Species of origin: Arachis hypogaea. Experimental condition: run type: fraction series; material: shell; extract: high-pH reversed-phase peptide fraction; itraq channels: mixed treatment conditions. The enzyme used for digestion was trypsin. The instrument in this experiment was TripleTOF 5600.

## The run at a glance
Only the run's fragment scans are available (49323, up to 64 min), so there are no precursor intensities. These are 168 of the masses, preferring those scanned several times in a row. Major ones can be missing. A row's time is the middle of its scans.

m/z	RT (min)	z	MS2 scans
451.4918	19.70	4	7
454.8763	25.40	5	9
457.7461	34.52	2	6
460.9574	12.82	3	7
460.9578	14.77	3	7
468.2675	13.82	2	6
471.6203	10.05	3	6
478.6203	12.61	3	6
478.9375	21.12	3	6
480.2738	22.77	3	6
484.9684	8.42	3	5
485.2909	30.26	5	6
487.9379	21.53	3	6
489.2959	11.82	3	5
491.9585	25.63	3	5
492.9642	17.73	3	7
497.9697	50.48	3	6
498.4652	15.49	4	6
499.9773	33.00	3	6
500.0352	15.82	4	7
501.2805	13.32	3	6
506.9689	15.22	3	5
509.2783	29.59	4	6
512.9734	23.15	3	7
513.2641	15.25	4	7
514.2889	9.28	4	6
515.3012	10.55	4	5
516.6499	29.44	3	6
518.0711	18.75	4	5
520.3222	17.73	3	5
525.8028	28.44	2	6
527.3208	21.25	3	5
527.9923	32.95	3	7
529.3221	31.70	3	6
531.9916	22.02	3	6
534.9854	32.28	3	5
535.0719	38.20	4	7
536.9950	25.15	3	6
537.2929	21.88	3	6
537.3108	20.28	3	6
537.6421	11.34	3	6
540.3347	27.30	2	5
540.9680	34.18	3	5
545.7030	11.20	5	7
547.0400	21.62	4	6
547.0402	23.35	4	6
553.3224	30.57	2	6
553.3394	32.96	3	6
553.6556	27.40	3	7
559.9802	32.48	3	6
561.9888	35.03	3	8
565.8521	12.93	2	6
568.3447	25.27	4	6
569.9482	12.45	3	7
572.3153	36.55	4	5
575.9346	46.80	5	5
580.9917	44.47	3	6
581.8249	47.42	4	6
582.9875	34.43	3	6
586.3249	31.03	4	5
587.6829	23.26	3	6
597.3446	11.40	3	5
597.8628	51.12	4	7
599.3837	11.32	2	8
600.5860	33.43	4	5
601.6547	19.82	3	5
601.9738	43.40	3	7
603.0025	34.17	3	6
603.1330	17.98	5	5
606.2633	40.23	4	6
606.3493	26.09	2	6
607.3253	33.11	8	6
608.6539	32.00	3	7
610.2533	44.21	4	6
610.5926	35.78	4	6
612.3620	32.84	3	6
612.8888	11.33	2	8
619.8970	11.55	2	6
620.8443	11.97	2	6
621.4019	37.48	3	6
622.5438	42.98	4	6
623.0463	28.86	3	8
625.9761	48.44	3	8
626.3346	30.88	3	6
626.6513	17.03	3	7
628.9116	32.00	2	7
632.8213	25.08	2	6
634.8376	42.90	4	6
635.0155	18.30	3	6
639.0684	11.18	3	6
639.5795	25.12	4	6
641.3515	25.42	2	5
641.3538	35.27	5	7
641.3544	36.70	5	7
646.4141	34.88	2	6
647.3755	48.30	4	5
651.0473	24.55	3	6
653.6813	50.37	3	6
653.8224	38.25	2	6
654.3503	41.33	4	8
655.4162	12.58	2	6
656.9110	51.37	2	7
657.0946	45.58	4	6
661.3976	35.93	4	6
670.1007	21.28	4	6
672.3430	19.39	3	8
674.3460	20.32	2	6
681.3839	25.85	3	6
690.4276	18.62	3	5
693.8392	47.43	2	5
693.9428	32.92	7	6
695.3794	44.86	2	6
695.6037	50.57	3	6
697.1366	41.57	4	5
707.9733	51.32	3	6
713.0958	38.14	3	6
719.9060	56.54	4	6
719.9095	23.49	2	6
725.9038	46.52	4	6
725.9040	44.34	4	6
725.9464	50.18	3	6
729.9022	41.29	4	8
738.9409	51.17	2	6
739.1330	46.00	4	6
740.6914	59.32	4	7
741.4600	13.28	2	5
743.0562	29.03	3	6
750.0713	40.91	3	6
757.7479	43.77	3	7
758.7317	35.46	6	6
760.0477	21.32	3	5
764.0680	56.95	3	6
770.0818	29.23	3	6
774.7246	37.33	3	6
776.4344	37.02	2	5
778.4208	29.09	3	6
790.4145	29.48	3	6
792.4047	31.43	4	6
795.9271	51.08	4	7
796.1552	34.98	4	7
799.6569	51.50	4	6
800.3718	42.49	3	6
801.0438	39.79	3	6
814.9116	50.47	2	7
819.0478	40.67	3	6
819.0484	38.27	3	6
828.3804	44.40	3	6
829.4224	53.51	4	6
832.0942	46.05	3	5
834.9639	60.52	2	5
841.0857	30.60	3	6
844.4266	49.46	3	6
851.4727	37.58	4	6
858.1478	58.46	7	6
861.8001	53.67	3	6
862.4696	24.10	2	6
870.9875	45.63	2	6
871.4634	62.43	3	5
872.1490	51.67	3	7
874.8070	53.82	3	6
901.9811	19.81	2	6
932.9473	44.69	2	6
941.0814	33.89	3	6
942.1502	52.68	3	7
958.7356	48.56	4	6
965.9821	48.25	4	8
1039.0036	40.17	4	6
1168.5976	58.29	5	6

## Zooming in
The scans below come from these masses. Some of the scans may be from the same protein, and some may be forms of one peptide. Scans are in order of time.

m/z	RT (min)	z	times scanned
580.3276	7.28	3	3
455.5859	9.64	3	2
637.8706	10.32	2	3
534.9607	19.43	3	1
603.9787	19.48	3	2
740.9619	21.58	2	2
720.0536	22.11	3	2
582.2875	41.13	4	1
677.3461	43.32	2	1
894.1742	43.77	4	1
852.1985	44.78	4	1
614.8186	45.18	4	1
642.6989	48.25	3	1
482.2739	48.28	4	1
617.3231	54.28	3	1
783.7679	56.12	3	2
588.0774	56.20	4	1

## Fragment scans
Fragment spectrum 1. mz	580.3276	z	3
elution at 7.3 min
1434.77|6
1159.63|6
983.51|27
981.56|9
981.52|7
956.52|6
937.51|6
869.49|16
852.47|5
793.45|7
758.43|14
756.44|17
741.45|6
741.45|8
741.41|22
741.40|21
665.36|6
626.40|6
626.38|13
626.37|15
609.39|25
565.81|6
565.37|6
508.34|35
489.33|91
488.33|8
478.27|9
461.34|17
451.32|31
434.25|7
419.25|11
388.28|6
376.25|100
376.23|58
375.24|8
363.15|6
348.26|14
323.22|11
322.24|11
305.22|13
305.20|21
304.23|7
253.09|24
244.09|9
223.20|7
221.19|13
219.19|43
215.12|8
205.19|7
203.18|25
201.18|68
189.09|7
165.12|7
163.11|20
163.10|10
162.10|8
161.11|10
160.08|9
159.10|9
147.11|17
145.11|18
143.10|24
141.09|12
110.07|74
Rank 1: [+304.2054]-AIHDQNFTGK[+304.2054]
Assignment confidence: firm
Labelled peaks:
mz,ion
110.07,H immonium
244.09,int. DQ
253.09,int. HD
348.26,a1
376.25,b1
451.32,y1
461.34,a2
489.33,b2
508.34,y2
565.81,b7^2+
609.39,y3
626.40,b3
741.41,b4
756.44,y4
852.47,b5-NH3
869.49,b5
981.52,y6-NH3
983.51,b6

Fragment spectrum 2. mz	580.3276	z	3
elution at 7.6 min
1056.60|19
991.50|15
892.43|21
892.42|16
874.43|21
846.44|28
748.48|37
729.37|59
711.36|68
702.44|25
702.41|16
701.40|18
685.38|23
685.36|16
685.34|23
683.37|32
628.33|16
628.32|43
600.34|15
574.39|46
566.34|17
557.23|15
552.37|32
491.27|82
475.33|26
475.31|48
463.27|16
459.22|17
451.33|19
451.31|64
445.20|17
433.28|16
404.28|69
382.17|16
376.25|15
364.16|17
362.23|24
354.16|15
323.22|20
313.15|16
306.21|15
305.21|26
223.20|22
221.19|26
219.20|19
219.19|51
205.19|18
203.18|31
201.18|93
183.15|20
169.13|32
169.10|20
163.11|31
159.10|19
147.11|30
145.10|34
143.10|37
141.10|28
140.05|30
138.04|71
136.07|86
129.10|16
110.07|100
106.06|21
Rank 1: [+304.2054]-GEHTYVPVTK[+304.2054]
Assignment confidence: fair
Labelled peaks:
mz,ion
110.07,H immonium
136.07,Y immonium
305.21,intact tag
362.23,b1
451.31,y1
463.27,a2
491.27,b2
552.37,y2
600.34,a3
628.33,b3
711.36,b4-H2O
729.37,b4
748.48,y4
874.43,b5-H2O
892.43,b5
991.50,b6

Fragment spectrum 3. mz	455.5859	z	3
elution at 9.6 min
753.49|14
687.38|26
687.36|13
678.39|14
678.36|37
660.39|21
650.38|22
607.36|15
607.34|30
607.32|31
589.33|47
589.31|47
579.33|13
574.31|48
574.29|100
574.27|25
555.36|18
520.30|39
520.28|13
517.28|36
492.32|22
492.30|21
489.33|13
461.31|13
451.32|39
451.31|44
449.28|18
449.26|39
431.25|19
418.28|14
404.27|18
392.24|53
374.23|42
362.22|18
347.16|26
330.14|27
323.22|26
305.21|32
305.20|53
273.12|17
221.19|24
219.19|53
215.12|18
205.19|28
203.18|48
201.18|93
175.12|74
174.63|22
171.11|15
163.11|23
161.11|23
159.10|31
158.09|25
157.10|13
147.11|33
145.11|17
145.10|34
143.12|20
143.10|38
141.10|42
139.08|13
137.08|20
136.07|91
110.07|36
Rank 1: [+304.2054]-SGASALGGIGDR
Assignment confidence: firm
Labelled peaks:
mz,ion
158.09,y1-NH3
175.12,y1
273.12,y2-NH3
330.14,y3-NH3
347.16,y3
392.24,b1
431.25,b2-H2O
449.26,b2
517.28,y5
520.30,b3
574.29,y6
579.33,a4
589.33,b4-H2O
607.34,b4
650.38,a5
678.36,b5
687.38,y7

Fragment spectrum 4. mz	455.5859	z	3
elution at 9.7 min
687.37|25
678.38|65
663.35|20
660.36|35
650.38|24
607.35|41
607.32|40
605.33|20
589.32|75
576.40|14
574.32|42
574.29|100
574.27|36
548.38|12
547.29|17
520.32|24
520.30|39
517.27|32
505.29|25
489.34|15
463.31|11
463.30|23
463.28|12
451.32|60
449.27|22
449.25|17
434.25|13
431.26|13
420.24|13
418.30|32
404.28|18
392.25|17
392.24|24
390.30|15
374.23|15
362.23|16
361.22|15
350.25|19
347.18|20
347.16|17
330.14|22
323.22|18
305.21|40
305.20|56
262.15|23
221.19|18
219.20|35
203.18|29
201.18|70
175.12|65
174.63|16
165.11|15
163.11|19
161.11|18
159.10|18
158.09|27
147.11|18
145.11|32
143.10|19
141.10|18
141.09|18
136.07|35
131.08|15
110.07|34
Same precursor as scan 3 and at about the same time. Shared peaks include scan 3's b2, b3, b4, b5, y1, y5, y6 and y7.
Rank 1: [+304.2054]-SGASALGGIGDR
Assignment confidence: firm
Labelled peaks:
mz,ion
158.09,y1-NH3
175.12,y1
305.21,intact tag
330.14,y3-NH3
431.26,b2-H2O
449.27,b2
517.27,y5
520.30,b3
574.29,y6
589.32,b4-H2O
607.35,b4
660.36,b5-H2O
678.38,b5
687.37,y7

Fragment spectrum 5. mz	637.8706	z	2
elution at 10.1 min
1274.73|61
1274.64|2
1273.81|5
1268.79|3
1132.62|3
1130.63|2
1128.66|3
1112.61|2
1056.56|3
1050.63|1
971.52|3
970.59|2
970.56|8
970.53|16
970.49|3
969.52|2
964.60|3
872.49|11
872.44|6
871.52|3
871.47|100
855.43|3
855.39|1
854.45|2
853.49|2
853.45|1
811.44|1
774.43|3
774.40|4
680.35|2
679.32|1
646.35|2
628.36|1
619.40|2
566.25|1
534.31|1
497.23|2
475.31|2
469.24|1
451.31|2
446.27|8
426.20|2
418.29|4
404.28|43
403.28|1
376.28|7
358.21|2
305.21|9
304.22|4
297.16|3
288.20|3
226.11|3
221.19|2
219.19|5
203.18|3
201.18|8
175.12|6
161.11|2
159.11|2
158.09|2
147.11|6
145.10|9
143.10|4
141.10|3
Rank 1: [+304.2054]-VPGAAEASIR
Assignment confidence: firm
Labelled peaks:
mz,ion
175.12,y1
226.11,int. PGA
288.20,y2
297.16,int. PGAA
305.21,intact tag
358.21,y3-NH3
376.28,a1
404.28,b1
426.20,int. PGAAE
446.27,y4
497.23,int. PGAAEA
646.35,y6
774.40,y8
811.44,b6-H2O
853.45,y9-H2O
854.45,y9-NH3
871.47,y9
969.52,b8-H2O
1274.73,parent

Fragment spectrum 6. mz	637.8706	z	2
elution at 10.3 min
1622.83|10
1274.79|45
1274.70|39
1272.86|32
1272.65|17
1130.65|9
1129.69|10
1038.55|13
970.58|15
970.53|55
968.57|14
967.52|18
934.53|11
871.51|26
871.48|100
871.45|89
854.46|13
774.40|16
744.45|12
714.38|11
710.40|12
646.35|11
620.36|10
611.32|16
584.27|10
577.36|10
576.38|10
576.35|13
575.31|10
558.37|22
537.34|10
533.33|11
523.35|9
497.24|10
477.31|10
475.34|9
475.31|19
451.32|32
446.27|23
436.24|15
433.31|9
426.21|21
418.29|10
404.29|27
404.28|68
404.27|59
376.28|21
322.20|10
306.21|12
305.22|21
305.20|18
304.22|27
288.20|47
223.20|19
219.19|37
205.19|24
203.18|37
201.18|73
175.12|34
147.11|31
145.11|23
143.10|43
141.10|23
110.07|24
The same precursor as scan 5 and at about the same time. Recurring here: scan 5's b1, y1, y2, y4, y6, y8 and y9.
Rank 1: [+304.2054]-VPGAAEASIR
Assignment confidence: firm
Labelled peaks:
mz,ion
175.12,y1
288.20,y2
376.28,a1
404.28,b1
436.24,y9^2+
446.27,y4
575.31,y5
646.35,y6
774.40,y8
871.45,y9

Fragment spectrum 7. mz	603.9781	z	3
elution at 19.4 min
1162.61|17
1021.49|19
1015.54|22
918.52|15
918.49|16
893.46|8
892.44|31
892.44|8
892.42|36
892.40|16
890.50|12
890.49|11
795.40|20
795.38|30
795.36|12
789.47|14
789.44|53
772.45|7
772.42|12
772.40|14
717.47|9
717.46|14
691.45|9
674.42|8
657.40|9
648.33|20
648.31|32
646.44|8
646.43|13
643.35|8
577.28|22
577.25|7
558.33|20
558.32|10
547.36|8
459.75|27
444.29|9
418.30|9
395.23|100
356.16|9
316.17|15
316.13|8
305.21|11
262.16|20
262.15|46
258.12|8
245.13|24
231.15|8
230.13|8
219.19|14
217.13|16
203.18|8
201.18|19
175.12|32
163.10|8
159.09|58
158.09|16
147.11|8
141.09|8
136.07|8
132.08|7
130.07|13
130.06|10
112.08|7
Rank 1: [+304.2054]-RGGVDEPFAWESR
Assignment confidence: firm
Labelled peaks:
mz,ion
158.09,y1-NH3
159.09,W immonium
175.12,y1
245.13,y2-NH3
258.12,int. AW
262.15,y2
305.21,intact tag
316.13,int. WE
395.23,b5^2+
459.75,b6^2+
547.36,a3
558.33,b3-NH3
577.28,y4
646.43,a4
648.31,y5
657.40,b4-NH3
674.42,b4
772.42,b5-NH3
789.44,b5
795.38,y6
890.50,a6
892.44,y7
918.49,b6
1015.54,b7
1162.61,b8

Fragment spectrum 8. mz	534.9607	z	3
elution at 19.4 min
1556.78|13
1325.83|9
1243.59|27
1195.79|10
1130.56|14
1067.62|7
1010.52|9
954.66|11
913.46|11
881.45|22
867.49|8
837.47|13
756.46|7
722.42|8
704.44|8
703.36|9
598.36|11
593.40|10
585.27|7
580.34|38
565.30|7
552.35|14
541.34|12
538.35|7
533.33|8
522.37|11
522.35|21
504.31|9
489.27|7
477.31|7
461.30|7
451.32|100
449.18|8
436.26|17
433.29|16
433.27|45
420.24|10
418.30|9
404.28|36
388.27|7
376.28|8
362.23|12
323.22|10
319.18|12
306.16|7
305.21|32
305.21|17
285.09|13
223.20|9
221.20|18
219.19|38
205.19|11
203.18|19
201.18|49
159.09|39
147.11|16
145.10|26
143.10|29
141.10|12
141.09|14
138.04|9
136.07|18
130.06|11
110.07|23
Rank 1: [+304.2054]-QFWDEAAK[+304.2054]
Assignment confidence: firm
Labelled peaks:
mz,ion
159.09,W immonium
433.27,b1
449.18,int. FWD
451.32,y1
522.35,y2
552.35,a2
580.34,b2
593.40,y3
837.47,y5
881.45,b4

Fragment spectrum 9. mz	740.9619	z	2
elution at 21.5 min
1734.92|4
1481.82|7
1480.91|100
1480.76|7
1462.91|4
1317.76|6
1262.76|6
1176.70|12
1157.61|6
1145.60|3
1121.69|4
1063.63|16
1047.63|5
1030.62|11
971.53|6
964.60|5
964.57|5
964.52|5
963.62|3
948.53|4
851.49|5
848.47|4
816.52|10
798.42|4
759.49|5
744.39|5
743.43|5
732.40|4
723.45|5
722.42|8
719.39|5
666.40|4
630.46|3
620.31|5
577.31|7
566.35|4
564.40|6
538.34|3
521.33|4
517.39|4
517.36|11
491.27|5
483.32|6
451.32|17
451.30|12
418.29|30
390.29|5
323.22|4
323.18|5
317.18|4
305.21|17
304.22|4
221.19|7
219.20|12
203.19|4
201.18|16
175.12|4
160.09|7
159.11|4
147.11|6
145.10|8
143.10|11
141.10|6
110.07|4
Rank 1: [+304.2054]-IVLEGVDK[+304.2054]
Assignment confidence: firm
Labelled peaks:
mz,ion
390.29,a1
418.29,b1
451.32,y1
517.36,b2
566.35,y2
722.42,y4
759.49,b4
816.52,b5
851.49,y5
964.57,y6
1030.62,b7
1063.63,y7

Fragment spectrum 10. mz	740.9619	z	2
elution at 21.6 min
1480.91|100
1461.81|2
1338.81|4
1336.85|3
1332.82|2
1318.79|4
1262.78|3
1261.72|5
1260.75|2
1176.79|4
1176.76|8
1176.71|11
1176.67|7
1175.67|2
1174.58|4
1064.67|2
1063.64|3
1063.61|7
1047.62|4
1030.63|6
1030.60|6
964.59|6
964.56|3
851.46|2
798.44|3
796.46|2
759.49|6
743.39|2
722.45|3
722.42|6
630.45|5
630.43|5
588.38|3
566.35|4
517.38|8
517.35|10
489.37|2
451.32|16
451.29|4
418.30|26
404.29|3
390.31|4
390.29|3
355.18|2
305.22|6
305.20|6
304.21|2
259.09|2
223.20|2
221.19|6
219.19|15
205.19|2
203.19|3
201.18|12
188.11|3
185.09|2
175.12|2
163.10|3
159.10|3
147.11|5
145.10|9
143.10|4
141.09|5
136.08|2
Same precursor as scan 9 and at about the same time. Shared peaks include scan 9's b1, b4, y1, y2, y6 and y7.
Rank 1: [+304.2054]-IVLEGVDK[+304.2054]
Assignment confidence: firm
Labelled peaks:
mz,ion
390.31,a1
418.30,b1
451.32,y1
489.37,a2
566.35,y2
630.45,b3
759.49,b4
964.56,y6
1030.60,b7
1063.64,y7
1480.91,parent

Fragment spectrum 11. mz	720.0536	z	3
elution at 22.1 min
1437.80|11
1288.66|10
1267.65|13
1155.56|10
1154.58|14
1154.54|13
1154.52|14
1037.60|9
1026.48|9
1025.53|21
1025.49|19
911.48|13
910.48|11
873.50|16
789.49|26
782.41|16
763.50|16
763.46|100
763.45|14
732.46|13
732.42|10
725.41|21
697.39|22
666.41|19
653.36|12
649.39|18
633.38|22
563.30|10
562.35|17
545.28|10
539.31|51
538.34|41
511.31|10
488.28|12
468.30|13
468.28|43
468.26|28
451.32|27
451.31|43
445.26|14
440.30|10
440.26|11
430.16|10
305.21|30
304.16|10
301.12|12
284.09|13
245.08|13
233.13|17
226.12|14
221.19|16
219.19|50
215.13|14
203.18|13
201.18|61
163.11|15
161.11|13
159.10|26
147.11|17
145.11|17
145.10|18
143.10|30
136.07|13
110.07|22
Rank 1: [+304.2054]-YAWGQDELQPQSK[+304.2054]
Assignment confidence: firm
Labelled peaks:
mz,ion
430.16,int. GQDE
451.32,y1
468.28,b1
538.34,y2
539.31,b2
649.39,y3-NH3
666.41,y3
697.39,a3
725.41,b3
763.46,y4
782.41,b4
873.50,y5-H2O
910.48,b5
1025.49,b6
1154.54,b7

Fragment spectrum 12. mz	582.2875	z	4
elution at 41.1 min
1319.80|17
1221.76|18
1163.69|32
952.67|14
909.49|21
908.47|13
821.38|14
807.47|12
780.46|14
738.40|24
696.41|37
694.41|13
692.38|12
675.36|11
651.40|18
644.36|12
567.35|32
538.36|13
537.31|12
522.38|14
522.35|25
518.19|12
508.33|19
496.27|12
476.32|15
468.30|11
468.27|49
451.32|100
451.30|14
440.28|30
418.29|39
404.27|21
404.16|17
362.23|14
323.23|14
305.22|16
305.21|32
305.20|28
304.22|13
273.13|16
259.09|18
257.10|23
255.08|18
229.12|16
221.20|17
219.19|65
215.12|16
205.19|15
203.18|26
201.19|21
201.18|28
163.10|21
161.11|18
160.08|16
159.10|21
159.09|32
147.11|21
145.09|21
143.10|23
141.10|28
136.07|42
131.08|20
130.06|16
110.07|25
Rank 1: [+304.2054]-YVEWSANMMEEEAK[+304.2054] picked at isotope +1
Assignment confidence: tentative
Competing matches: [+304.2054]-YVEWSAN[+0.9840]MMEEEAK[+304.2054] (speculative)
Labelled peaks (first sequence):
mz,ion
136.07,Y immonium
404.16,int. SANM
440.28,a1
451.32,y1
468.27,b1
522.35,y2
567.35,b2
651.40,y3
909.49,y5

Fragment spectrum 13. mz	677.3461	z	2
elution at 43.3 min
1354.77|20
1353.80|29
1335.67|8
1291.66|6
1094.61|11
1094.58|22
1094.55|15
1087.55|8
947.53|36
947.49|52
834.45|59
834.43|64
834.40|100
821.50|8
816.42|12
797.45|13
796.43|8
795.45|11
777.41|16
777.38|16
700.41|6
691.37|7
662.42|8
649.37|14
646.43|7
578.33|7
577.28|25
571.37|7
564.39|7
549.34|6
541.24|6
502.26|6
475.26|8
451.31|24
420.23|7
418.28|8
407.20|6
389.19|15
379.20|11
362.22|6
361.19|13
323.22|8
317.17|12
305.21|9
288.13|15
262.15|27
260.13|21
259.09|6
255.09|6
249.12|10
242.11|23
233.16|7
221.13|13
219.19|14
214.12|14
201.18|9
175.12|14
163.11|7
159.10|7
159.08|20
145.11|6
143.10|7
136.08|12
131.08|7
Rank 1: TGTFLGSLWESR
Assignment confidence: firm
Labelled peaks:
mz,ion
131.08,a2
159.08,b2
175.12,y1
242.11,b3-H2O
262.15,y2
389.19,b4-H2O
407.20,b4
502.26,b5-H2O
777.38,y6
777.41,b8
834.40,y7
947.49,y8
1094.55,y9

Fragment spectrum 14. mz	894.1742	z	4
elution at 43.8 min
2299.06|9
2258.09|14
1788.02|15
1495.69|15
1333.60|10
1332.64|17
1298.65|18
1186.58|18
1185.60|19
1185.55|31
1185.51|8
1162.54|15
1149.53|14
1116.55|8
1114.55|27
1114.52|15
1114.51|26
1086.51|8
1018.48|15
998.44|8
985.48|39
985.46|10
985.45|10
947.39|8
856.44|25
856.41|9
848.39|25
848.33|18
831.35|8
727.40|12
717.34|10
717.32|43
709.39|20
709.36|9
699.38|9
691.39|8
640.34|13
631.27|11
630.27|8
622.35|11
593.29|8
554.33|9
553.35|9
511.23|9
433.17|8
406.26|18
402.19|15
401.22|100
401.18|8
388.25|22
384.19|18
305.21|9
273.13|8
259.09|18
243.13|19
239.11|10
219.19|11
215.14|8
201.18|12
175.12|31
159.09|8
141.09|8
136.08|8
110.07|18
Rank 1: [+304.2054]-TFSSEEEAIELANDTHYGLGSAVMSNDPER
Assignment confidence: good
Labelled peaks:
mz,ion
110.07,H immonium
136.08,Y immonium
175.12,y1
239.11,int. TH
243.13,int. IE
384.19,y3-NH3
401.22,y3
406.26,b1
622.35,b3-H2O
709.39,b4-H2O
717.32,y6
727.40,b4
856.44,b5
985.48,b6
1018.48,y9
1114.52,b7
1185.55,b8
1298.65,b9
1332.64,y13
1495.69,y14
2299.06,b18

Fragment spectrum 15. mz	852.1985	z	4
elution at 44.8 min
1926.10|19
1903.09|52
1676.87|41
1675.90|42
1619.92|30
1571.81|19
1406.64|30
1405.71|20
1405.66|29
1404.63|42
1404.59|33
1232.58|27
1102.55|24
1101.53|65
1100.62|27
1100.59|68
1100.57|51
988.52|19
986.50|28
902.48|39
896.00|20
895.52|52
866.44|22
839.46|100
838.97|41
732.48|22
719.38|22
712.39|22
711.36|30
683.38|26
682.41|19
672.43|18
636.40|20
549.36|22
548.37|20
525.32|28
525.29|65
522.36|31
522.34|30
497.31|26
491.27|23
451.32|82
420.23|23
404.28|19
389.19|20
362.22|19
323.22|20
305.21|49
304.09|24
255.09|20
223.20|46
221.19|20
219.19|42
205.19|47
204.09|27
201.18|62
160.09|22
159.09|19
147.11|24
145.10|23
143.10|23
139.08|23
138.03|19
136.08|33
Rank 1: [+304.2054]-GYWQFDMGDVLIGSK[+304.2054]PTGYC[+57.0215]AK[+304.2054]
Assignment confidence: firm
Labelled peaks:
mz,ion
136.08,Y immonium
304.09,int. DMG
305.21,intact tag
451.32,y1
497.31,a2
522.36,y2
525.29,b2
683.38,a3
838.97,y10^2+
895.52,y11^2+
902.48,y5
986.50,b5
1100.57,y7
1101.53,b6
1232.58,b7
1404.63,b9
1619.92,y9
1903.09,y12

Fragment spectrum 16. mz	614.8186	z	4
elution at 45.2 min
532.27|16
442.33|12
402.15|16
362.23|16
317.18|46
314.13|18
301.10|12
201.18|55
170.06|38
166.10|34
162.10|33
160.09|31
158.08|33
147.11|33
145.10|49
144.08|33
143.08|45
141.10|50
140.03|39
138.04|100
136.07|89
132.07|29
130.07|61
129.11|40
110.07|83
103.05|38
Rank 1: no confident match

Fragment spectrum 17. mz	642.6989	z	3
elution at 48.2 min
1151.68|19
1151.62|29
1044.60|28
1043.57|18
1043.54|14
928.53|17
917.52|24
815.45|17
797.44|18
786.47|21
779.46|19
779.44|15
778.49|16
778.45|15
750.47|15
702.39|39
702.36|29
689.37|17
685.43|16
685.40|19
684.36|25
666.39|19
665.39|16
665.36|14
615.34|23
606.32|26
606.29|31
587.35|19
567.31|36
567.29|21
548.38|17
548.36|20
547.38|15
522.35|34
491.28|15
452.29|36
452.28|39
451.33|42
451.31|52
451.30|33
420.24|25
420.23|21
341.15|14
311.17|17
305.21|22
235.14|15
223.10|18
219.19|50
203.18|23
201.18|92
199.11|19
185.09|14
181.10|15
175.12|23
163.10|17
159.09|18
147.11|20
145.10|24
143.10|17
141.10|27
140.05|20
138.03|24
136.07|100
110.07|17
Rank 1: [+304.2054]-FYSLLDPTYAK[+304.2054]
Assignment confidence: firm
Labelled peaks:
mz,ion
136.07,Y immonium
305.21,intact tag
451.31,y1
452.28,b1
522.35,y2
587.35,a2
615.34,b2
684.36,b3-H2O
685.43,y3
702.39,b3
786.47,y4
797.44,b4-H2O
815.45,b4
928.53,b5
1043.57,b6

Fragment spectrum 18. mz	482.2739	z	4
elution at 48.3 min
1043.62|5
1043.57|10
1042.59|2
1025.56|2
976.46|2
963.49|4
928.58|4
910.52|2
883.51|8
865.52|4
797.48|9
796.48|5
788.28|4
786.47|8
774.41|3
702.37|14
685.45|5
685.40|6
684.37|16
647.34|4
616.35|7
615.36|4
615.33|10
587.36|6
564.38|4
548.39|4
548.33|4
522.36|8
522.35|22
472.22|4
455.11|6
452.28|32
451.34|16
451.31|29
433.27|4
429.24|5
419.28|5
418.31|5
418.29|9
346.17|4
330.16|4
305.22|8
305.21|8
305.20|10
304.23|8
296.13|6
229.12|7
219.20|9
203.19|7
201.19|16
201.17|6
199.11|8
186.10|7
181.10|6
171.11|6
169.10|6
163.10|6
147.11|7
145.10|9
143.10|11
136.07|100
The same neutral mass as scan 17, in a different charge state and at about the same time. Shared peaks include that scan's b1, b2, b6, y1, y2 and y4.
Rank 1: [+304.2054]-FYSLLDPTYAK[+304.2054]
Assignment confidence: firm
Labelled peaks:
mz,ion
136.07,Y immonium
305.21,intact tag
451.31,y1
452.28,b1
522.35,y2
615.33,b2
684.37,b3-H2O
685.40,y3
702.37,b3
786.47,y4
883.51,y5
910.52,b5-H2O
1025.56,b6-H2O
1043.57,b6

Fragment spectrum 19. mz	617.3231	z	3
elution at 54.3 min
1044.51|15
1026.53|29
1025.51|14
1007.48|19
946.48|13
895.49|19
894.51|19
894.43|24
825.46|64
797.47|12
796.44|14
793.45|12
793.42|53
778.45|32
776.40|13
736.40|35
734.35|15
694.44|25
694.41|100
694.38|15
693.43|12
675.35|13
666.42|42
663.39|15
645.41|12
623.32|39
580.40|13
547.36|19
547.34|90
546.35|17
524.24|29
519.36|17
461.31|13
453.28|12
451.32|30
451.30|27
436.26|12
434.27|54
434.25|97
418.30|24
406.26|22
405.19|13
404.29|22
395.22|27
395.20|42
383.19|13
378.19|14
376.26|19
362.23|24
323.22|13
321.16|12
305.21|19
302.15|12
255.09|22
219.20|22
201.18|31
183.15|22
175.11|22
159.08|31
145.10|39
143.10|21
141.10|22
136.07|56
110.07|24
Rank 1: [+304.2054]-ELFMMTGLVEGYR
Assignment confidence: firm
Labelled peaks:
mz,ion
136.07,Y immonium
321.16,y2-NH3
395.20,y3
406.26,a1
434.25,b1
524.24,y4
547.34,b2
623.32,y5
666.42,a3
694.41,b3
736.40,y6
776.40,y7-NH3
793.42,y7
825.46,b4
1007.48,y9-H2O
1025.51,y9

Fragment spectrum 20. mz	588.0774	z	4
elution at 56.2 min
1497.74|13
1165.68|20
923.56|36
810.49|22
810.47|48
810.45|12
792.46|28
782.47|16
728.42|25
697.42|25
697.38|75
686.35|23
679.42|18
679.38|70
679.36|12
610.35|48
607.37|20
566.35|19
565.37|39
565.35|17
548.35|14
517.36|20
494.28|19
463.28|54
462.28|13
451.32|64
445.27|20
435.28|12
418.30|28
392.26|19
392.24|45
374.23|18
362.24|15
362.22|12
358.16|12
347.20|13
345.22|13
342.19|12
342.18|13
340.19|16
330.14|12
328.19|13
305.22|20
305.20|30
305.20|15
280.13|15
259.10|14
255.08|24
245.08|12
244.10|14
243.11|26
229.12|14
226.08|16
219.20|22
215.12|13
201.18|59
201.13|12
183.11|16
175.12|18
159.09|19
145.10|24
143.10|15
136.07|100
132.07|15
Rank 1: [+304.2054]-SAFSLLNQVLDEYNK[+304.2054]
Assignment confidence: firm
Labelled peaks:
mz,ion
136.07,Y immonium
328.19,int. VLD
342.18,int. NQV
358.16,int. LDE
435.28,a2
445.27,b2-H2O
451.32,y1
463.28,b2
565.37,y2
610.35,b3
679.38,b4-H2O
697.38,b4
728.42,y3
782.47,a5
792.46,b5-H2O
810.47,b5
923.56,b6

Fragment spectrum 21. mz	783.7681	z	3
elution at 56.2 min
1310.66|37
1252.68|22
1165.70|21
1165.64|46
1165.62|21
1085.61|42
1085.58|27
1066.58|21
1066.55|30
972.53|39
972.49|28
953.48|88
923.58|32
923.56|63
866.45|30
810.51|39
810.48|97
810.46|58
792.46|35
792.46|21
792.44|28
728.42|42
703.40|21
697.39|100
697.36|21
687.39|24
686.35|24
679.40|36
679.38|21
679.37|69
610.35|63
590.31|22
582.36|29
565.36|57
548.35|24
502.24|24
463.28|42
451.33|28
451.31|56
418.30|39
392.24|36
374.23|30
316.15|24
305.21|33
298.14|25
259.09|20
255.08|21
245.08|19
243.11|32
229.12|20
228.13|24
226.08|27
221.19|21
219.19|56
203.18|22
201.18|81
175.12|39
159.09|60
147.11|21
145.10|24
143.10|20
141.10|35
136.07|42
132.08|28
Same neutral mass as scan 20, at another charge and at about the same time. Recurring here: scan 20's b2, b3, b4, b5, b6, y1, y2 and y3.
Rank 1: [+304.2054]-SAFSLLNQVLDEYNK[+304.2054]
Assignment confidence: firm
Labelled peaks:
mz,ion
136.07,Y immonium
305.21,intact tag
392.24,b1
451.31,y1
463.28,b2
565.36,y2
582.36,a3
610.35,b3
679.38,b4-H2O
697.39,b4
728.42,y3
792.46,b5-H2O
810.46,b5
923.56,b6
972.49,y5
1085.58,y6
1165.64,b8

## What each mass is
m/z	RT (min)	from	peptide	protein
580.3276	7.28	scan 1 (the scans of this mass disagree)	[+304.2054]-AIHDQNFTGK[+304.2054]	Ribonuclease (A0A445C1J4)
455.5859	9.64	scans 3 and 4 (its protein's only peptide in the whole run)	[+304.2054]-SGASALGGIGDR	PUM-HD domain-containing protein (A0A444Y426) (rests on one peptide)
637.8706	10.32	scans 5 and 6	[+304.2054]-VPGAAEASIR	Ribonuclease (A0A445C1J4)
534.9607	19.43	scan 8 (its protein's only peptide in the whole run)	[+304.2054]-QFWDEAAK[+304.2054]	Eukaryotic translation initiation factor 3 subunit K (A0A445EPC0) (rests on one peptide)
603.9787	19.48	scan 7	[+304.2054]-RGGVDEPFAWESR	Ribonuclease (A0A445C1J4)
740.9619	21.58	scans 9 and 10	[+304.2054]-IVLEGVDK[+304.2054]	Ribonuclease (A0A445C1J4)
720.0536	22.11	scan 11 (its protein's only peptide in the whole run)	[+304.2054]-YAWGQDELQPQSK[+304.2054]	alpha-1,2-Mannosidase (A0A445BQU4) (rests on one peptide)
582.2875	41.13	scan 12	[+304.2054]-YVEWSANMMEEEAK[+304.2054] picked at isotope +1 (only a guess)	Ribonuclease (A0A445C1J4), if the peptide is right
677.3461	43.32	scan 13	TGTFLGSLWESR	Ribonuclease (A0A445C1J4)
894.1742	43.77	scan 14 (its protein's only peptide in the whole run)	[+304.2054]-TFSSEEEAIELANDTHYGLGSAVMSNDPER	aminobutyraldehyde dehydrogenase (A0A444Z2N9) (rests on one peptide)
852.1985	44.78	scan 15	[+304.2054]-GYWQFDMGDVLIGSK[+304.2054]PTGYC[+57.0215]AK[+304.2054]	Aspartic proteinase (A0A444ZCR5)
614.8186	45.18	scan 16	unknown	-
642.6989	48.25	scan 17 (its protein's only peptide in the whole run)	[+304.2054]-FYSLLDPTYAK[+304.2054]	dolichyl-diphosphooligosaccharide--protein glycotransferase (A0A444YYQ4) (rests on one peptide)
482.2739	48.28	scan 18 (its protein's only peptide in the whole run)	[+304.2054]-FYSLLDPTYAK[+304.2054]	dolichyl-diphosphooligosaccharide--protein glycotransferase (A0A444YYQ4) (rests on one peptide)
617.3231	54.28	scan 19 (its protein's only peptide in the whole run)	[+304.2054]-ELFMMTGLVEGYR	Uncharacterized protein (A0A445A4Y2) (rests on one peptide)
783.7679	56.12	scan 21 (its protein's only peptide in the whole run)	[+304.2054]-SAFSLLNQVLDEYNK[+304.2054]	Longin domain-containing protein (A0A445DY11) (rests on one peptide)
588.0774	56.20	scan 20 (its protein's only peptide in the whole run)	[+304.2054]-SAFSLLNQVLDEYNK[+304.2054]	Longin domain-containing protein (A0A445DY11) (rests on one peptide)

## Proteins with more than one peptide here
- Scans 1, 5, 6, 7, 9, 10 and 13: 5 peptides of Ribonuclease (Ahy_A08g041069, A0A445C1J4). These scans cover residues 55-67, 151-160, 295-302, 376-385 and 658-669 of its 992 residues. Scan 12 may belong here too.